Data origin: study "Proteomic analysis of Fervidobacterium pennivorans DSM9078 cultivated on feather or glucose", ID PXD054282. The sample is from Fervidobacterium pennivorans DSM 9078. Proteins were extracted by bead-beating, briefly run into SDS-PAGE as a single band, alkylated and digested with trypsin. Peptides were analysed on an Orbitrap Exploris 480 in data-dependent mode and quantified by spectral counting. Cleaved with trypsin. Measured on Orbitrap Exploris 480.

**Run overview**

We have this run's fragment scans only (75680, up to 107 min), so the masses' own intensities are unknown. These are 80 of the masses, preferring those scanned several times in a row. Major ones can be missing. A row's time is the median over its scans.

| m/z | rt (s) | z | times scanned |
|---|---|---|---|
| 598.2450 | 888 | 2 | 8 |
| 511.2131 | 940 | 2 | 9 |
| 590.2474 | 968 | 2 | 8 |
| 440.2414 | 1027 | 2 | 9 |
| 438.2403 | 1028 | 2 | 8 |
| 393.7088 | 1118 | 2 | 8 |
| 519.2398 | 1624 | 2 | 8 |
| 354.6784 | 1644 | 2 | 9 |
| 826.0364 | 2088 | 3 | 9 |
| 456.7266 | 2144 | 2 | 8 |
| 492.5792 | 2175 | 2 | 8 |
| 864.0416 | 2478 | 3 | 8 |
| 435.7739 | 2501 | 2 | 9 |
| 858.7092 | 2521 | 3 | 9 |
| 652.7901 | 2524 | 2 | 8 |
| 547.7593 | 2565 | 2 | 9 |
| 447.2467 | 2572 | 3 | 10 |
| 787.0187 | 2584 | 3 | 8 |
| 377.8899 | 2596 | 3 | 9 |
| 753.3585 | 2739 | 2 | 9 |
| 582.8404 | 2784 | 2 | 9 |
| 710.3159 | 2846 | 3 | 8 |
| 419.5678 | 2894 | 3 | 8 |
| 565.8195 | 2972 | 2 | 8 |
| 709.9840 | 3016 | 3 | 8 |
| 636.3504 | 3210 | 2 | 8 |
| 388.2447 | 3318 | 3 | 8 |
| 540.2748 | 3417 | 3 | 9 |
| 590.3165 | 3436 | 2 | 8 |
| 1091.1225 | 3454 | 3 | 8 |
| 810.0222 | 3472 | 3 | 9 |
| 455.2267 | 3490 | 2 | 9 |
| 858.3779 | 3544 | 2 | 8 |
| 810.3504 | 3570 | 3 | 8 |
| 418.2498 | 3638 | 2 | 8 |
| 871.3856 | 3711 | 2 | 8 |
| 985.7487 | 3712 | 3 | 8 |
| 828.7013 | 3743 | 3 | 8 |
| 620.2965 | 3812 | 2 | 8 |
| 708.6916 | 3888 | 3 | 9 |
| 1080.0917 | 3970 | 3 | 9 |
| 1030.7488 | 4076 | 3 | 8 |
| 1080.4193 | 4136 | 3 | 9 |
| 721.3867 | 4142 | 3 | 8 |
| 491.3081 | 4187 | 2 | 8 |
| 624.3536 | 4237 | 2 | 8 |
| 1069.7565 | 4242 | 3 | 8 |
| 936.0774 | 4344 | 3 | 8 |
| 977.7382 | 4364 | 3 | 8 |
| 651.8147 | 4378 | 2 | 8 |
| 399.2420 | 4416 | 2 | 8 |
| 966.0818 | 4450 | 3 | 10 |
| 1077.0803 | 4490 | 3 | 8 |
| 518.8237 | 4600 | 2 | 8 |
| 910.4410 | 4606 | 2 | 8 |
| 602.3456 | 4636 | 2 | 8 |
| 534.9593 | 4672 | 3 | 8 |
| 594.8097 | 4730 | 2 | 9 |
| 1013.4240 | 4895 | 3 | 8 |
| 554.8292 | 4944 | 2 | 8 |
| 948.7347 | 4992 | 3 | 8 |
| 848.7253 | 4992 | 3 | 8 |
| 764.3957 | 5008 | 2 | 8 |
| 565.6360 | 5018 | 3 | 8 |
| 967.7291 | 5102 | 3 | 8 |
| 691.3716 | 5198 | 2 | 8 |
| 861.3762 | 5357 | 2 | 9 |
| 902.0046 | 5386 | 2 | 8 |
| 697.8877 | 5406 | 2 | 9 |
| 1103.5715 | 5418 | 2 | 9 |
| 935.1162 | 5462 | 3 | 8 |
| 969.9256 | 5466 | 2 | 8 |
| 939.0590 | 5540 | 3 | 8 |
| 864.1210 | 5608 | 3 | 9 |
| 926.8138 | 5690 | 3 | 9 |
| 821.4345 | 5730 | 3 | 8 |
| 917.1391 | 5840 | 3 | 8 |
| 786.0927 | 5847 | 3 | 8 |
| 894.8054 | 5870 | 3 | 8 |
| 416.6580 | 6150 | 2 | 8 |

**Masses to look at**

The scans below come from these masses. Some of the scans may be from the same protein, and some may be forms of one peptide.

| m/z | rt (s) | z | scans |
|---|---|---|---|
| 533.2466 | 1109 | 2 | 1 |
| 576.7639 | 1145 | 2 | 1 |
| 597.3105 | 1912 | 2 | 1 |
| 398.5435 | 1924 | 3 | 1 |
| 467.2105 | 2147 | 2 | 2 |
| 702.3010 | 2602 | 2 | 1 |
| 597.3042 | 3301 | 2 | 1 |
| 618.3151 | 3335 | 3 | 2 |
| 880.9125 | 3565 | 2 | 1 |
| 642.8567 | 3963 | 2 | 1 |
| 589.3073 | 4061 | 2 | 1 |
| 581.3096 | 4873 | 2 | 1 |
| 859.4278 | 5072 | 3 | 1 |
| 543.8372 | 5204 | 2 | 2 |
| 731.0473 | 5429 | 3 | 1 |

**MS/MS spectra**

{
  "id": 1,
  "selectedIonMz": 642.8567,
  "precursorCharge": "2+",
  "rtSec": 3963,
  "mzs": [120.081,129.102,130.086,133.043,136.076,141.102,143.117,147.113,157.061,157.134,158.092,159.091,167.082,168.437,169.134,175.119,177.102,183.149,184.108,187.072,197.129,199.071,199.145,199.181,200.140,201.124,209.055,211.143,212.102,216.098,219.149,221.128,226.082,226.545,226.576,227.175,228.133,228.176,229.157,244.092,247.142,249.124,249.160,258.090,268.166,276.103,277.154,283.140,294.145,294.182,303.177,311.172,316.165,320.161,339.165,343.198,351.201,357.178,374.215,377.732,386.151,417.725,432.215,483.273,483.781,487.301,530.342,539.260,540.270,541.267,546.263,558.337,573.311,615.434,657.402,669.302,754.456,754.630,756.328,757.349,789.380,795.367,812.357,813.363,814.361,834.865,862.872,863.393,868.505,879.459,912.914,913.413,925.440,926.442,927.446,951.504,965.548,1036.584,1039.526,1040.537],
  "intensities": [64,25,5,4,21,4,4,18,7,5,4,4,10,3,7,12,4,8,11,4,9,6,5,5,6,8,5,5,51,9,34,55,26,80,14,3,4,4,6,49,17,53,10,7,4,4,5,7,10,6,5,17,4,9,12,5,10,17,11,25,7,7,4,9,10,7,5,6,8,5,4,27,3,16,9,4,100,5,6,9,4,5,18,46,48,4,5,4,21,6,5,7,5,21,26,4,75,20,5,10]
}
Interpretation: TFAPNPVALAAGR (99%)
Assignments: 120.081 (imm F); 158.092 (y(1)-NH3); 175.119 (y(1)); 221.128 (a(2)); 249.124 (b(2)); 268.166 (int. PVA); 283.140 (int. APN); 303.177 (y(3)); 311.172 (int. NPV); 316.165 (int. FAP); 320.161 (b(3)); 374.215 (y(4)); 377.732 (y(8)(2+)); 483.273 (y(10)(2+)); 487.301 (y(5)); 558.337 (y(6)); 657.402 (y(7)); 754.456 (y(8)); 868.505 (y(9)); 965.548 (y(10)); 1036.584 (y(11))

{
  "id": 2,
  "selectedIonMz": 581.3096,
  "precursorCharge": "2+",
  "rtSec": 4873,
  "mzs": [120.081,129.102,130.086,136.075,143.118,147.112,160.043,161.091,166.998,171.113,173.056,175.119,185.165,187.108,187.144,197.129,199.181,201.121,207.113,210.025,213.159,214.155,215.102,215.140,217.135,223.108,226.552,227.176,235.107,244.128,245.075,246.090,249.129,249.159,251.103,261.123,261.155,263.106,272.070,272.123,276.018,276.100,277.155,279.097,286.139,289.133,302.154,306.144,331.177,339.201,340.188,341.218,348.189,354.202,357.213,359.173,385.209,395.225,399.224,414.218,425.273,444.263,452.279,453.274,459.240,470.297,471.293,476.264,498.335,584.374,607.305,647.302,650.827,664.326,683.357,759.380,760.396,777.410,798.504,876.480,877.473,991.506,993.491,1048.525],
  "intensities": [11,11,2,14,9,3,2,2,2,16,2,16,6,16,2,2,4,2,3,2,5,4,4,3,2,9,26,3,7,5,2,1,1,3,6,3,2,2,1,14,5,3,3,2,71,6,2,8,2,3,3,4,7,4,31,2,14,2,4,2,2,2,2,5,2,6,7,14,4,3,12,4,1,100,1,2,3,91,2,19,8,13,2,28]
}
Interpretation: LGDVLGMGLMR (99%)
Assignments: 143.118 (a(2)); 171.113 (b(2)); 173.056 (int. GD); 175.119 (y(1)); 185.165 (int. VL-CO); 187.108 (int. DV-CO); 213.159 (int. VL); 215.102 (int. DV); 246.090 (int. GMG); 272.123 (int. GDV); 286.139 (b(3)); 289.133 (y(2)-NH3); 302.154 (int. LGM); 357.213 (a(4)); 359.173 (int. LGMG); 385.209 (b(4)); 459.240 (y(4)-NH3); 476.264 (y(4)); 607.305 (y(5)); 647.302 (y(6)-NH3); 664.326 (y(6)); 777.410 (y(7)); 876.480 (y(8)); 991.506 (y(9)); 1048.525 (y(10))

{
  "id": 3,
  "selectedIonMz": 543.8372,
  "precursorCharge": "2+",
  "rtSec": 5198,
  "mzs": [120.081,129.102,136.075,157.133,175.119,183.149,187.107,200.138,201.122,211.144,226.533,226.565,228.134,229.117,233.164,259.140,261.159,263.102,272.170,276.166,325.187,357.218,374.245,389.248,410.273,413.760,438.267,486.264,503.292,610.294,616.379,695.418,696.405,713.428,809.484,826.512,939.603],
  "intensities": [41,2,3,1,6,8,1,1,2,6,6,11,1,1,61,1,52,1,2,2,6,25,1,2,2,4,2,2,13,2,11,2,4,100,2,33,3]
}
Interpretation: FLLPLNITR (99%)
Assignments: 120.081 (imm F); 175.119 (y(1)); 183.149 (int. LP-CO); 200.138 (int. LN-CO); 211.144 (int. LP); 228.134 (int. LN); 233.164 (a(2)); 259.140 (y(2)-NH3); 261.159 (b(2)); 276.166 (y(2)); 325.187 (int. PLN); 357.218 (y(6)(2+)); 374.245 (b(3)); 389.248 (y(3)); 413.760 (y(7)(2+)); 438.267 (int. LPLN); 486.264 (y(4)-NH3); 503.292 (y(4)); 616.379 (y(5)); 695.418 (y(6)-H2O); 696.405 (y(6)-NH3); 713.428 (y(6)); 809.484 (y(7)-NH3); 826.512 (y(7)); 939.603 (y(8))

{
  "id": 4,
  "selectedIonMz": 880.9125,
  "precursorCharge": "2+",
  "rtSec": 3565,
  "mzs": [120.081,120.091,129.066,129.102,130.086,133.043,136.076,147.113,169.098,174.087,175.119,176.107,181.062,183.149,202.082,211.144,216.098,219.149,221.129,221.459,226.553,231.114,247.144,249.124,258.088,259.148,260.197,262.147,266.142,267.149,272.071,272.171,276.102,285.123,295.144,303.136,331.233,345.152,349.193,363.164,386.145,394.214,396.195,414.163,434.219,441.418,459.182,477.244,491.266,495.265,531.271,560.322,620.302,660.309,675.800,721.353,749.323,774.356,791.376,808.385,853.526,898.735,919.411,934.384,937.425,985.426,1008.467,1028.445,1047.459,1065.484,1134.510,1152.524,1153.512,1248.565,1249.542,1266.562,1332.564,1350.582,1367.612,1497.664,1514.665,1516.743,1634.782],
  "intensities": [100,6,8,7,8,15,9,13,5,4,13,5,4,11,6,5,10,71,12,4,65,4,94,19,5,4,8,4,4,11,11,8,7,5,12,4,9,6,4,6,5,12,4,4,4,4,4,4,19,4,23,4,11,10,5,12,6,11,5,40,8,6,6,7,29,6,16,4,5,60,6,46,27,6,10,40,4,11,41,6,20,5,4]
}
Interpretation: VFFTNSGAESTEC[Carbamidomethyl]ALK (99%)
Assignments: 120.081 (imm F); 129.066 (int. GA); 129.102 (y(1)-H2O); 130.086 (y(1)-NH3); 133.043 (imm C(cam)); 147.113 (y(1)); 174.087 (int. NS-CO); 202.082 (int. NS); 216.098 (int. TN); 219.149 (a(2)); 221.129 (int. FT-CO); 231.114 (int. FT-H2O); 247.144 (b(2)); 249.124 (int. FT); 260.197 (y(2)); 267.149 (int. FF-CO); 295.144 (int. FF); 331.233 (y(3)); 363.164 (int. FTN); 394.214 (b(3)); 477.244 (b(4)-H2O); 491.266 (y(4)); 495.265 (b(4)); 620.302 (y(5)); 675.800 (y(13)-NH3(2+)); 721.353 (y(6)); 749.323 (y(14)-NH3(2+)); 808.385 (y(7)); 919.411 (y(8)-H2O); 937.425 (y(8)); 1008.467 (y(9)); 1065.484 (y(10)); 1134.510 (y(11)-H2O); 1152.524 (y(11)); 1248.565 (y(12)-H2O); 1249.542 (y(12)-NH3); 1266.562 (y(12)); 1350.582 (y(13)-NH3); 1367.612 (y(13)); 1497.664 (y(14)-NH3); 1514.665 (y(14))

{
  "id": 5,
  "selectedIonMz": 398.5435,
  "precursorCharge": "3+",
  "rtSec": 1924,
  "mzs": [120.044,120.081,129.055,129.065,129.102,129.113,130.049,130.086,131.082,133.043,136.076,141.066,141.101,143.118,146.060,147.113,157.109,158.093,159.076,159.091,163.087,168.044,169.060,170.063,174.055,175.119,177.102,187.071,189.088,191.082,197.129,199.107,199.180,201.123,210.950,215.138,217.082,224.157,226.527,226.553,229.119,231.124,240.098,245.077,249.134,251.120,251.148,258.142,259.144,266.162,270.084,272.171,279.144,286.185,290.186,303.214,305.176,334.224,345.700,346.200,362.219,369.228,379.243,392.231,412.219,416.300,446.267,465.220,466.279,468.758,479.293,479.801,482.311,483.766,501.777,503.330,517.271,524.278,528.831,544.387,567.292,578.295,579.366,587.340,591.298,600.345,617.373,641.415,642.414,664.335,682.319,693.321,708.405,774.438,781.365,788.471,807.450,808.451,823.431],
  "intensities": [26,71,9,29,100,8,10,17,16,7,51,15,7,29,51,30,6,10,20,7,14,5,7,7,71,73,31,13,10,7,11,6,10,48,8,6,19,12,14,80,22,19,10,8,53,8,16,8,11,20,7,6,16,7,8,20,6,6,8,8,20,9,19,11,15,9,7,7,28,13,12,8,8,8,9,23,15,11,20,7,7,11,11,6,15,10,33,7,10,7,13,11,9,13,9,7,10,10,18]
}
Interpretation: EQIDEIYKR (99%)
Assignments: 129.113 (imm R); 136.076 (imm Y); 157.109 (y(1)-H2O); 158.093 (y(1)-NH3); 175.119 (y(1)); 240.098 (b(2)-H2O); 286.185 (y(2)-NH3); 290.186 (y(4)(2+)); 303.214 (y(2)); 345.700 (y(5)-H2O(2+)); 412.219 (y(6)(2+)); 466.279 (y(3)); 468.758 (y(7)(2+)); 524.278 (y(8)-NH3(2+)); 579.366 (y(4)); 708.405 (y(5)); 823.431 (y(6))

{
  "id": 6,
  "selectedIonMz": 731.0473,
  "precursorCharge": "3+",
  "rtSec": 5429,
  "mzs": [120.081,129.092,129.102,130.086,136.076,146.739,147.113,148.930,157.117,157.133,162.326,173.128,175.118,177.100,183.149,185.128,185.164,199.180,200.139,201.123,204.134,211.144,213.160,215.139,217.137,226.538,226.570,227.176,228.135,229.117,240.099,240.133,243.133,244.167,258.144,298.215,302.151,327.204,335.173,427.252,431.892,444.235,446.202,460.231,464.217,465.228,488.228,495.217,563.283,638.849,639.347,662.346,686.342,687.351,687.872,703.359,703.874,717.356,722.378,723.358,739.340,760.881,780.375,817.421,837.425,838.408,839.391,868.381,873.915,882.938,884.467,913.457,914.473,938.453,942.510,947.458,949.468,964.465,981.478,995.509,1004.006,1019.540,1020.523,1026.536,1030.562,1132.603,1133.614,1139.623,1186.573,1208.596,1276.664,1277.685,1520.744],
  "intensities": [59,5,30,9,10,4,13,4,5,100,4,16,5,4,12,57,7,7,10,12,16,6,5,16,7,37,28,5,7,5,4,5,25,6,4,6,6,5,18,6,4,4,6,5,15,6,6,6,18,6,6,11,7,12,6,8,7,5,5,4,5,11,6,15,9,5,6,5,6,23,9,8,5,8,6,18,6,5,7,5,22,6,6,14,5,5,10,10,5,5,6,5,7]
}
Interpretation: AILEMIDEHLLNHVVEMGK (99%)
Assignments: 129.102 (y(1)-H2O); 130.086 (y(1)-NH3); 147.113 (y(1)); 157.133 (a(2)); 185.128 (b(2)); 199.180 (int. IL-CO); 200.139 (int. LN-CO); 201.123 (int. ID-CO); 204.134 (y(2)); 215.139 (int. LE-CO); 227.176 (int. IL); 228.135 (int. LN); 229.117 (int. ID); 243.133 (int. LE); 298.215 (b(3)); 335.173 (y(3)); 427.252 (b(4)); 446.202 (y(4)-H2O); 464.217 (y(4)); 495.217 (int. IDEH); 563.283 (y(5)); 638.849 (y(11)(2+)); 639.347 (y(11)(2+) 13C); 662.346 (y(6)); 703.359 (y(12)(2+)); 760.881 (y(13)(2+)); 817.421 (y(14)(2+)); 882.938 (y(15)(2+)); 913.457 (y(8)); 938.453 (y(16)-H2O(2+)); 947.458 (y(16)(2+)); 995.509 (y(17)-NH3(2+)); 1004.006 (y(17)(2+)); 1026.536 (y(9)); 1139.623 (y(10)); 1276.664 (y(11)); 1520.744 (y(13))

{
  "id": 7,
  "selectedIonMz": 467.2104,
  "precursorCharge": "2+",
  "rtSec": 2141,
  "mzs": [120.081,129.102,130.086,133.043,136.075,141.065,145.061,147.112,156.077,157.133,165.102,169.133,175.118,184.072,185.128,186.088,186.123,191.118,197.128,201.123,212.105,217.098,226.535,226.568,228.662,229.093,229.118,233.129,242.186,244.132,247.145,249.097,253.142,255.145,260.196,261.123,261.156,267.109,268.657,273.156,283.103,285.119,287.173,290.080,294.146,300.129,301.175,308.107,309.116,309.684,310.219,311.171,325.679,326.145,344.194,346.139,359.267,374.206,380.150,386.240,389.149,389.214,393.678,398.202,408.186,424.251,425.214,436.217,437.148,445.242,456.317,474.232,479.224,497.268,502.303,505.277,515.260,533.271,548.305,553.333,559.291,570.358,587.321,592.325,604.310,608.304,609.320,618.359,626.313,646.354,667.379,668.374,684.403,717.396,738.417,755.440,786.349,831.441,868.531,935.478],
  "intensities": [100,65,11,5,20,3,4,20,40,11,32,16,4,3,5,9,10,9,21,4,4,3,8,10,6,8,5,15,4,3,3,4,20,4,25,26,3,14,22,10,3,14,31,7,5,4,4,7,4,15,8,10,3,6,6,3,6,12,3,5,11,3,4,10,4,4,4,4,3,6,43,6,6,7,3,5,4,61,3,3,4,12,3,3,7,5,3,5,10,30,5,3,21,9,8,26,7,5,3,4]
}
Interpretation: FC[Carbamidomethyl]EVIEH (99%)
Assignments: 120.081 (imm F); 133.043 (imm C(cam)); 156.077 (y(1)); 267.109 (y(2)-H2O); 285.119 (y(2)); 308.107 (b(2)); 389.149 (int. C[Carbamidomethyl]EV); 393.678 (y(6)(2+)); 398.202 (y(3)); 437.148 (b(3)); 497.268 (y(4)); 608.304 (y(5)-H2O); 626.313 (y(5)); 786.349 (y(6))
Apparently also in the isolation window: SGKPYIANNPVLK (3+, m/z 467.60): 145.061 (b(2)); 147.112 (y(1)); 260.196 (y(2)); 273.156 (b(3)); 359.267 (y(3)); 456.317 (y(4)); 533.271 (b(5)); 570.358 (y(5)); 646.354 (b(6)); 684.403 (y(6)); 717.396 (b(7)); 755.440 (y(7)); 831.441 (b(8))

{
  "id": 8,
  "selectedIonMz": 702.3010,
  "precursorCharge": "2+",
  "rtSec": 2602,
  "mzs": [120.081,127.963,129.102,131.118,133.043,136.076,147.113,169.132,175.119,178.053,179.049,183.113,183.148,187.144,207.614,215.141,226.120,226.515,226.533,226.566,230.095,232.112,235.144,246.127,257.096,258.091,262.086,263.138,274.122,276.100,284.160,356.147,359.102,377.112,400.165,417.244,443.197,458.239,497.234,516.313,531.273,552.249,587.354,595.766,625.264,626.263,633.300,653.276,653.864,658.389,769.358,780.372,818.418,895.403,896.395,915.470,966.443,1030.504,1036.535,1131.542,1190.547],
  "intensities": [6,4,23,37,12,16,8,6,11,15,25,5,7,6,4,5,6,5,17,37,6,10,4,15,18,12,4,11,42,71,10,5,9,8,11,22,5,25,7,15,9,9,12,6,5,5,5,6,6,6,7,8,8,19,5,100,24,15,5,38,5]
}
Interpretation: unidentified

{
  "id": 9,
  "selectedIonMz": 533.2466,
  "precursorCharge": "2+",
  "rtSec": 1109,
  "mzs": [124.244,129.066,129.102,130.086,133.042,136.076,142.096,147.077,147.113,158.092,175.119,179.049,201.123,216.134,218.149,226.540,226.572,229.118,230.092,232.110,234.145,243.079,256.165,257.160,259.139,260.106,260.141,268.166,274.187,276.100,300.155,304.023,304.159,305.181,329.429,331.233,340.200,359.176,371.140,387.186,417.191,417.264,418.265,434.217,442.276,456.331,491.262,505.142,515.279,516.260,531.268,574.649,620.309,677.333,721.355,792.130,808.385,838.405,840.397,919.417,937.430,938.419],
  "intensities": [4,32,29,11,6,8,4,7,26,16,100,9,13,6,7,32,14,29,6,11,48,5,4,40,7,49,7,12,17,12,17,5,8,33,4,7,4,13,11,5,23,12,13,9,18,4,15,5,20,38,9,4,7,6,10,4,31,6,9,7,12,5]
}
Relative to scan 4, this peptide measures about 695.33 Da lighter. Shared peaks include that scan's y(1), y(3), y(4), y(5), y(6), y(7) and y(8).
Interpretation: GAESTEC[Carbamidomethyl]ALK (99%)
Assignments: 129.066 (b(2)); 129.102 (y(1)-H2O); 130.086 (y(1)-NH3); 133.042 (imm C(cam)); 147.113 (y(1)); 331.233 (y(3)); 491.262 (y(4)); 620.309 (y(5)); 721.355 (y(6)); 808.385 (y(7)); 919.417 (y(8)-H2O); 937.430 (y(8))

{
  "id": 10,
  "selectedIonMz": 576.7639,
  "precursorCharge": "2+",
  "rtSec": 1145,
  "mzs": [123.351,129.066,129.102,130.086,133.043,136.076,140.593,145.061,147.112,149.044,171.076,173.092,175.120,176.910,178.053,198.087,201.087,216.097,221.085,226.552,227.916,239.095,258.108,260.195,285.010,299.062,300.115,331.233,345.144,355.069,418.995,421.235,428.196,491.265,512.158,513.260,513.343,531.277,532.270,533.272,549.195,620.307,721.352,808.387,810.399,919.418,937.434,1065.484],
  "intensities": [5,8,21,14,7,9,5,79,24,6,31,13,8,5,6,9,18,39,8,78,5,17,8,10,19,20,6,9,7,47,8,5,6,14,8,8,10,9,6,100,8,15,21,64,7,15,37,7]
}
Against scan 9, this peptide measures about 87.03 Da heavier. Recurring here: that scan's y(1), y(3), y(4), y(5), y(6), y(7) and y(8). Shifted by that mass: that scan's b(2) to 216.097 (b(3) here).
Interpretation: SGAESTEC[Carbamidomethyl]ALK (99%)
Assignments: 129.066 (int. GA); 129.102 (y(1)-H2O); 130.086 (y(1)-NH3); 133.043 (imm C(cam)); 145.061 (b(2)); 147.112 (y(1)); 173.092 (int. AE-CO); 198.087 (b(3)-H2O); 201.087 (int. AE); 216.097 (b(3)); 258.108 (int. GAE); 260.195 (y(2)); 331.233 (y(3)); 345.144 (b(4)); 491.265 (y(4)); 620.307 (y(5)); 721.352 (y(6)); 808.387 (y(7)); 919.418 (y(8)-H2O); 937.434 (y(8)); 1065.484 (y(10))

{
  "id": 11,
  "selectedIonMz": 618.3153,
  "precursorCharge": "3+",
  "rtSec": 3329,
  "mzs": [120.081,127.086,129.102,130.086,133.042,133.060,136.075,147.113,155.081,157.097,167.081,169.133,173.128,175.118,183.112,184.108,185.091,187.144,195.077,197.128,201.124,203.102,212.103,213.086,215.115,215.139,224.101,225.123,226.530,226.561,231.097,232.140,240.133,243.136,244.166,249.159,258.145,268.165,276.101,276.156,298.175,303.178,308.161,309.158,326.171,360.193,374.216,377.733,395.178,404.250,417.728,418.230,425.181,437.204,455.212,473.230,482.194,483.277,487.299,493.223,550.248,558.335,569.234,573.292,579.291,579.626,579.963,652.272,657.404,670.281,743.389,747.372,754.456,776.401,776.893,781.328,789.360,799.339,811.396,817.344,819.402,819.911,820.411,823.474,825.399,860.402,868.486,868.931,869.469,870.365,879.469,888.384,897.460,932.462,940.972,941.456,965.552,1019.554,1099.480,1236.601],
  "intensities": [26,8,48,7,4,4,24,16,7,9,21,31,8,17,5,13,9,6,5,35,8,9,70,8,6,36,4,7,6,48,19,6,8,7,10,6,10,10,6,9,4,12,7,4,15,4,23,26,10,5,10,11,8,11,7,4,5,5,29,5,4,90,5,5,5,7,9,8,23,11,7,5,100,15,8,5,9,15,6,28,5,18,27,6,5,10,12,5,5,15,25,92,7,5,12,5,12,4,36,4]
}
Relative to scan 1, this peptide measures about 568.23 Da heavier. Shared peaks include scan 1's y(5), y(6), y(7), y(8), y(8)(2+), y(9), y(10) and y(10)(2+). Moved by the same mass: scan 1's b(2) to 817.344 (b(8) here), b(3) to 888.384 (b(9) here).
Interpretation: TGEHGSTFAPNPVALAAGR (98%)
Assignments: 120.081 (imm F); 169.133 (int. PV-CO); 175.118 (y(1)); 184.108 (int. PN-CO); 197.128 (int. PV); 212.103 (int. PN); 215.115 (y(2)-NH3); 232.140 (y(2)); 268.165 (int. PVA); 303.178 (y(3)); 309.158 (int. PNP); 374.216 (y(4)); 377.733 (y(8)(2+)); 425.181 (b(4)); 482.194 (b(5)); 483.277 (y(10)(2+)); 487.299 (y(5)); 493.223 (b(10)(2+)); 550.248 (b(11)(2+)); 558.335 (y(6)); 569.234 (b(6)); 652.272 (b(7)-H2O); 657.404 (y(7)); 670.281 (b(7)); 754.456 (y(8)); 799.339 (b(8)-H2O); 811.396 (b(17)(2+)); 817.344 (b(8)); 868.486 (y(9)); 870.365 (b(9)-H2O); 888.384 (b(9)); 965.552 (y(10)); 1019.554 (y(11)-NH3); 1099.480 (b(11))

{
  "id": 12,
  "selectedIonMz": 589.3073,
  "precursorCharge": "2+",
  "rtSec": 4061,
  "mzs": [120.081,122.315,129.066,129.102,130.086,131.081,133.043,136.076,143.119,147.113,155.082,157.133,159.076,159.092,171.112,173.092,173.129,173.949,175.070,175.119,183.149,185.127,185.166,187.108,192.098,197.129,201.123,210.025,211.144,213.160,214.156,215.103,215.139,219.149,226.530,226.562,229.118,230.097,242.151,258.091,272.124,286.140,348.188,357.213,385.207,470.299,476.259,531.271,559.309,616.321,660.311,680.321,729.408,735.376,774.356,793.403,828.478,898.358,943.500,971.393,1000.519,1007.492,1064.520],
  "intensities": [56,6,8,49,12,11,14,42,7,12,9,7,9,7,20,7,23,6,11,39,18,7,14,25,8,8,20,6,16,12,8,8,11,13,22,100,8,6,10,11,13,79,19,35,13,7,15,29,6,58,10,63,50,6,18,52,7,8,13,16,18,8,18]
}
Relative to scan 2, this peptide measures about 16.00 Da heavier. Shared peaks include scan 2's b(2), b(3), b(4), y(1) and y(4). Moved by the same mass: scan 2's y(6) to 680.321, y(7) to 793.403, y(9) to 1007.492, y(10) to 1064.520.
Interpretation: LGDVLGM[Oxidation]GLMR (95%)
Assignments: 143.119 (a(2)); 171.112 (b(2)); 175.119 (y(1)); 272.124 (int. GDV); 286.140 (b(3)); 357.213 (a(4)); 385.207 (b(4)); 476.259 (y(4)); 616.321 (y(6)-CH4SO); 680.321 (y(6)); 729.408 (y(7)-CH4SO); 793.403 (y(7)); 828.478 (y(8)-CH4SO); 943.500 (y(9)-CH4SO); 1000.519 (y(10)-CH4SO); 1007.492 (y(9)); 1064.520 (y(10))

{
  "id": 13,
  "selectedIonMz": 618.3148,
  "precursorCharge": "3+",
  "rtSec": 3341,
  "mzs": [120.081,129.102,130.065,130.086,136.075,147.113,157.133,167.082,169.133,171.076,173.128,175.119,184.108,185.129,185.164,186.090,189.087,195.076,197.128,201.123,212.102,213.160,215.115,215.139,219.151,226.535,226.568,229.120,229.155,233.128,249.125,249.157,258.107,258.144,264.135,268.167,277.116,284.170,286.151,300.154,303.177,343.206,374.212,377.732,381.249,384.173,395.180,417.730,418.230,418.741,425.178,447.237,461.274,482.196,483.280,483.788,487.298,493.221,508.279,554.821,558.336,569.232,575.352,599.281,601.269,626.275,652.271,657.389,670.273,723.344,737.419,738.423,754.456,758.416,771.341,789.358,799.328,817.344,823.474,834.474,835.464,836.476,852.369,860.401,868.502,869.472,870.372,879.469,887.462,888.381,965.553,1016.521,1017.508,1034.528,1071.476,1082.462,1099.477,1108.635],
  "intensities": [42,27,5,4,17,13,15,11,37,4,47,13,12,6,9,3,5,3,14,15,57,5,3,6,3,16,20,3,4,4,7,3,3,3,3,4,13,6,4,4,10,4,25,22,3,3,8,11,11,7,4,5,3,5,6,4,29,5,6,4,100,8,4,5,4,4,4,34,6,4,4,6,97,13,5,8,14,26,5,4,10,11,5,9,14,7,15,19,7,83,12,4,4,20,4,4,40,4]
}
Same precursor as scan 11 and at about the same time. Recurring here: that scan's y(4), y(5), y(6), y(8), y(8)(2+), y(9), y(10) and y(10)(2+).
Interpretation: TGEHGSTFAPNPVALAAGR (99%)
Assignments: 120.081 (imm F); 157.133 (int. AL-CO); 169.133 (int. PV-CO); 171.076 (int. ST-H2O); 175.119 (y(1)); 184.108 (int. PN-CO); 185.129 (int. AL); 189.087 (int. ST); 197.128 (int. PV); 212.102 (int. PN); 215.115 (y(2)-NH3); 249.125 (int. TF); 268.167 (int. PVA); 286.151 (y(3)-NH3); 303.177 (y(3)); 374.212 (y(4)); 377.732 (y(8)(2+)); 381.249 (int. PVAL); 425.178 (b(4)); 482.196 (b(5)); 483.280 (y(10)(2+)); 487.298 (y(5)); 493.221 (b(10)(2+)); 558.336 (y(6)); 569.232 (b(6)); 652.271 (b(7)-H2O); 670.273 (b(7)); 754.456 (y(8)); 799.328 (b(8)-H2O); 817.344 (b(8)); 868.502 (y(9)); 870.372 (b(9)-H2O); 888.381 (b(9)); 965.553 (y(10)); 1082.462 (b(11)-NH3); 1099.477 (b(11))

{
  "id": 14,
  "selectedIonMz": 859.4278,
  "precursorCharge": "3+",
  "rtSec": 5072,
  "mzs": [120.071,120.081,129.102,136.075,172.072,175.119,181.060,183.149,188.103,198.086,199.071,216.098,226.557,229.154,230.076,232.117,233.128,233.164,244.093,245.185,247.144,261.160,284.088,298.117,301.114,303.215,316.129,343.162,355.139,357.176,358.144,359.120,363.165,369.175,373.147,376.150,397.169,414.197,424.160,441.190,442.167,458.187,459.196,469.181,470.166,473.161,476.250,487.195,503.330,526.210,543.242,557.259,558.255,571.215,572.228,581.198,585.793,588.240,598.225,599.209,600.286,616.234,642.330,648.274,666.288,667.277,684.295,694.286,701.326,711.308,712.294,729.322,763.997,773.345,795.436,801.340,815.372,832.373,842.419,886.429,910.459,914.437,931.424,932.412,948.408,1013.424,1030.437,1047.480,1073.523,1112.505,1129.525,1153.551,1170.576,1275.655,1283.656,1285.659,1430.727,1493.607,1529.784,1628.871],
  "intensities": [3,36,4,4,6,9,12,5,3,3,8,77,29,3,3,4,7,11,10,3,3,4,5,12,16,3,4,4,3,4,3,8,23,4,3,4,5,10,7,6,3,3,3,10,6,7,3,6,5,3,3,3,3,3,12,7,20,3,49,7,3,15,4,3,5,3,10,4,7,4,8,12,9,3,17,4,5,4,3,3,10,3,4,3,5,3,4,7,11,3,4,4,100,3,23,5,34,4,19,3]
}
Interpretation: SQFINDENVVFLPYDYETVKR (99%)
Assignments: 120.081 (imm F); 136.075 (imm Y); 175.119 (y(1)); 188.103 (a(2)); 198.086 (b(2)-H2O); 199.071 (b(2)-NH3); 216.098 (b(2)); 230.076 (int. ND); 233.164 (int. FI-CO); 244.093 (int. EN); 247.144 (int. VF); 261.160 (int. FI); 303.215 (y(2)); 343.162 (int. IND); 359.120 (int. NDE); 363.165 (b(3)); 376.150 (int. PYD); 458.187 (int. DENV); 473.161 (int. NDEN); 476.250 (b(4)); 503.330 (y(4)); 585.793 (y(9)(2+)); 642.330 (y(10)(2+)); 795.436 (y(6)); 910.459 (y(7)); 948.408 (b(8)); 1030.437 (b(9)-NH3); 1047.480 (b(9)); 1073.523 (y(8)); 1129.525 (b(10)-NH3); 1153.551 (y(9)-NH3); 1170.576 (y(9)); 1283.656 (y(10)); 1430.727 (y(11)); 1529.784 (y(12)); 1628.871 (y(13))

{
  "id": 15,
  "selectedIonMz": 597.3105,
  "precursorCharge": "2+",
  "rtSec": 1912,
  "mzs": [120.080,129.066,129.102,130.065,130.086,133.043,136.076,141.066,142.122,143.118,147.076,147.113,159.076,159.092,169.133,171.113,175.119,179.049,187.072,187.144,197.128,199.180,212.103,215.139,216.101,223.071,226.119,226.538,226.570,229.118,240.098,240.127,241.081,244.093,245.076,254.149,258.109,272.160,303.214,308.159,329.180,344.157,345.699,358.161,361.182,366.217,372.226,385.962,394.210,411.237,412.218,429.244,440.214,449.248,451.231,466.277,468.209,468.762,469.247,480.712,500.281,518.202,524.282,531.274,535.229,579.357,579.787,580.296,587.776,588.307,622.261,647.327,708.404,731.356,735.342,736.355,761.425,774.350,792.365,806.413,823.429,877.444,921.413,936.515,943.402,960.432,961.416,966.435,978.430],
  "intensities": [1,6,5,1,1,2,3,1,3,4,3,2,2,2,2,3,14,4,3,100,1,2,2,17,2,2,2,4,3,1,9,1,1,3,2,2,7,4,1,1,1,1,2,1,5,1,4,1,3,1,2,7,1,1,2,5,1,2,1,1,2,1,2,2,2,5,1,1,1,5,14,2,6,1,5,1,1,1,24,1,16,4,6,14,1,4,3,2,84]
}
Same neutral mass as scan 5, at another charge and at about the same time. Shared peaks include that scan's y(1), y(2), y(3), y(4), y(5), y(6), y(6)(2+) and y(7)(2+).
Interpretation: EQIDEIYKR (99%)
Assignments: 136.076 (imm Y); 175.119 (y(1)); 240.098 (b(2)-H2O); 241.081 (b(2)-NH3); 258.109 (b(2)); 303.214 (y(2)); 345.699 (y(5)-H2O(2+)); 412.218 (y(6)(2+)); 449.248 (y(3)-NH3); 466.277 (y(3)); 468.209 (b(4)-H2O); 468.762 (y(7)(2+)); 524.282 (y(8)-NH3(2+)); 579.357 (y(4)); 588.307 (prec-H2O(2+)); 708.404 (y(5)); 823.429 (y(6)); 936.515 (y(7))

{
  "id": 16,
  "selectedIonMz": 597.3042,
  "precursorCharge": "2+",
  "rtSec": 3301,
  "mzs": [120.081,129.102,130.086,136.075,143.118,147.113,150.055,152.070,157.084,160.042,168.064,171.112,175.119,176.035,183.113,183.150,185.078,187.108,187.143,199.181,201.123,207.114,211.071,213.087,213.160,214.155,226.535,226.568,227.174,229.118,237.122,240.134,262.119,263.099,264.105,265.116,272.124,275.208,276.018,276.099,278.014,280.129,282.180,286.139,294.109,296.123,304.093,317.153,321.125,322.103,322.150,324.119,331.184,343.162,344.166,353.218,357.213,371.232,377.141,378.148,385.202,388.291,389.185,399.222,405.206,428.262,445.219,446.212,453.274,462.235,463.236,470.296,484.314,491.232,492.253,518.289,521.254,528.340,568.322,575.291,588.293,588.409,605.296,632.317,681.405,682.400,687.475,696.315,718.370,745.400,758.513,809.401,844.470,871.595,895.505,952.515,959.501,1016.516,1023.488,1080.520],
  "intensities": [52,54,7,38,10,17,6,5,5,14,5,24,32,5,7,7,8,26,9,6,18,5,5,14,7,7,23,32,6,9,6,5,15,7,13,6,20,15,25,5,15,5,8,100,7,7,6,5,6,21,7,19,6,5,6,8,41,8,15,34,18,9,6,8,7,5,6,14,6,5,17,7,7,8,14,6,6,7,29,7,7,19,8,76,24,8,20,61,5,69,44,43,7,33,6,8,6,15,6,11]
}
Relative to scan 12, this peptide measures about 15.99 Da heavier. The peaks in common include scan 12's b(2), b(3), b(4) and y(1). Moved by the same mass: that scan's y(4) to 492.253, y(6) to 696.315, y(7) to 809.401, y(9) to 1023.488, y(10) to 1080.520.
Interpretation: LGDVLGM[Oxidation]GLM[Oxidation]R (99%)
Assignments: 143.118 (a(2)); 171.112 (b(2)); 175.119 (y(1)); 272.124 (int. GDV); 286.139 (b(3)); 322.150 (y(2)); 357.213 (a(4)); 385.202 (b(4)); 405.206 (y(7)(2+)); 428.262 (y(4)-CH4SO); 492.253 (y(4)); 588.293 (prec-H2O(2+)); 632.317 (y(6)-CH4SO); 696.315 (y(6)); 745.400 (y(7)-CH4SO); 809.401 (y(7)); 844.470 (y(8)-CH4SO); 959.501 (y(9)-CH4SO); 1016.516 (y(10)-CH4SO); 1023.488 (y(9)); 1080.520 (y(10))

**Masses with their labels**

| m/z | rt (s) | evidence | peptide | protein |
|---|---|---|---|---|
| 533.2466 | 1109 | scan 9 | GAESTEC[Carbamidomethyl]ALK | Ornithine/acetylornithine aminotransferase (H9UAB3) |
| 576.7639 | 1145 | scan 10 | SGAESTEC[Carbamidomethyl]ALK | Ornithine/acetylornithine aminotransferase (H9UAB3) |
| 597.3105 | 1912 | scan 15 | EQIDEIYKR | Ornithine/acetylornithine aminotransferase (H9UAB3) |
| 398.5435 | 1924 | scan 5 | EQIDEIYKR | Ornithine/acetylornithine aminotransferase (H9UAB3) |
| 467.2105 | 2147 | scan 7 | FC[Carbamidomethyl]EVIEH | Ornithine/acetylornithine aminotransferase (H9UAB3) |
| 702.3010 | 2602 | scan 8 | unassigned | - |
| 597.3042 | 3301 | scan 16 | LGDVLGM[Oxidation]GLM[Oxidation]R | Ornithine/acetylornithine aminotransferase (H9UAB3) |
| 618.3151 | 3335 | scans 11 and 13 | TGEHGSTFAPNPVALAAGR | Ornithine/acetylornithine aminotransferase (H9UAB3) |
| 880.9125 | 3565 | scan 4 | VFFTNSGAESTEC[Carbamidomethyl]ALK | Ornithine/acetylornithine aminotransferase (H9UAB3) |
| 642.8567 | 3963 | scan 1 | TFAPNPVALAAGR | Ornithine/acetylornithine aminotransferase (H9UAB3) |
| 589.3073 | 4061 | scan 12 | LGDVLGM[Oxidation]GLMR | Ornithine/acetylornithine aminotransferase (H9UAB3) |
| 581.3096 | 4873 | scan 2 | LGDVLGMGLMR | Ornithine/acetylornithine aminotransferase (H9UAB3) |
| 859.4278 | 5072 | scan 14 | SQFINDENVVFLPYDYETVKR | Ornithine/acetylornithine aminotransferase (H9UAB3) |
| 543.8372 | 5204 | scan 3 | FLLPLNITR | Ornithine/acetylornithine aminotransferase (H9UAB3) |
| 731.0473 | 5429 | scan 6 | AILEMIDEHLLNHVVEMGK | Ornithine/acetylornithine aminotransferase (H9UAB3) |

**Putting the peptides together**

- Scans 1, 2, 3, 4, 5, 6, 7, 9, 10, 11, 12, 13, 14, 15 and 16: 11 peptides of Ornithine/acetylornithine aminotransferase (Ferpe_0315, H9UAB3). These scans cover residues 96-111, 147-167, 266-303, 312-322 and 355-379 of its 379 residues.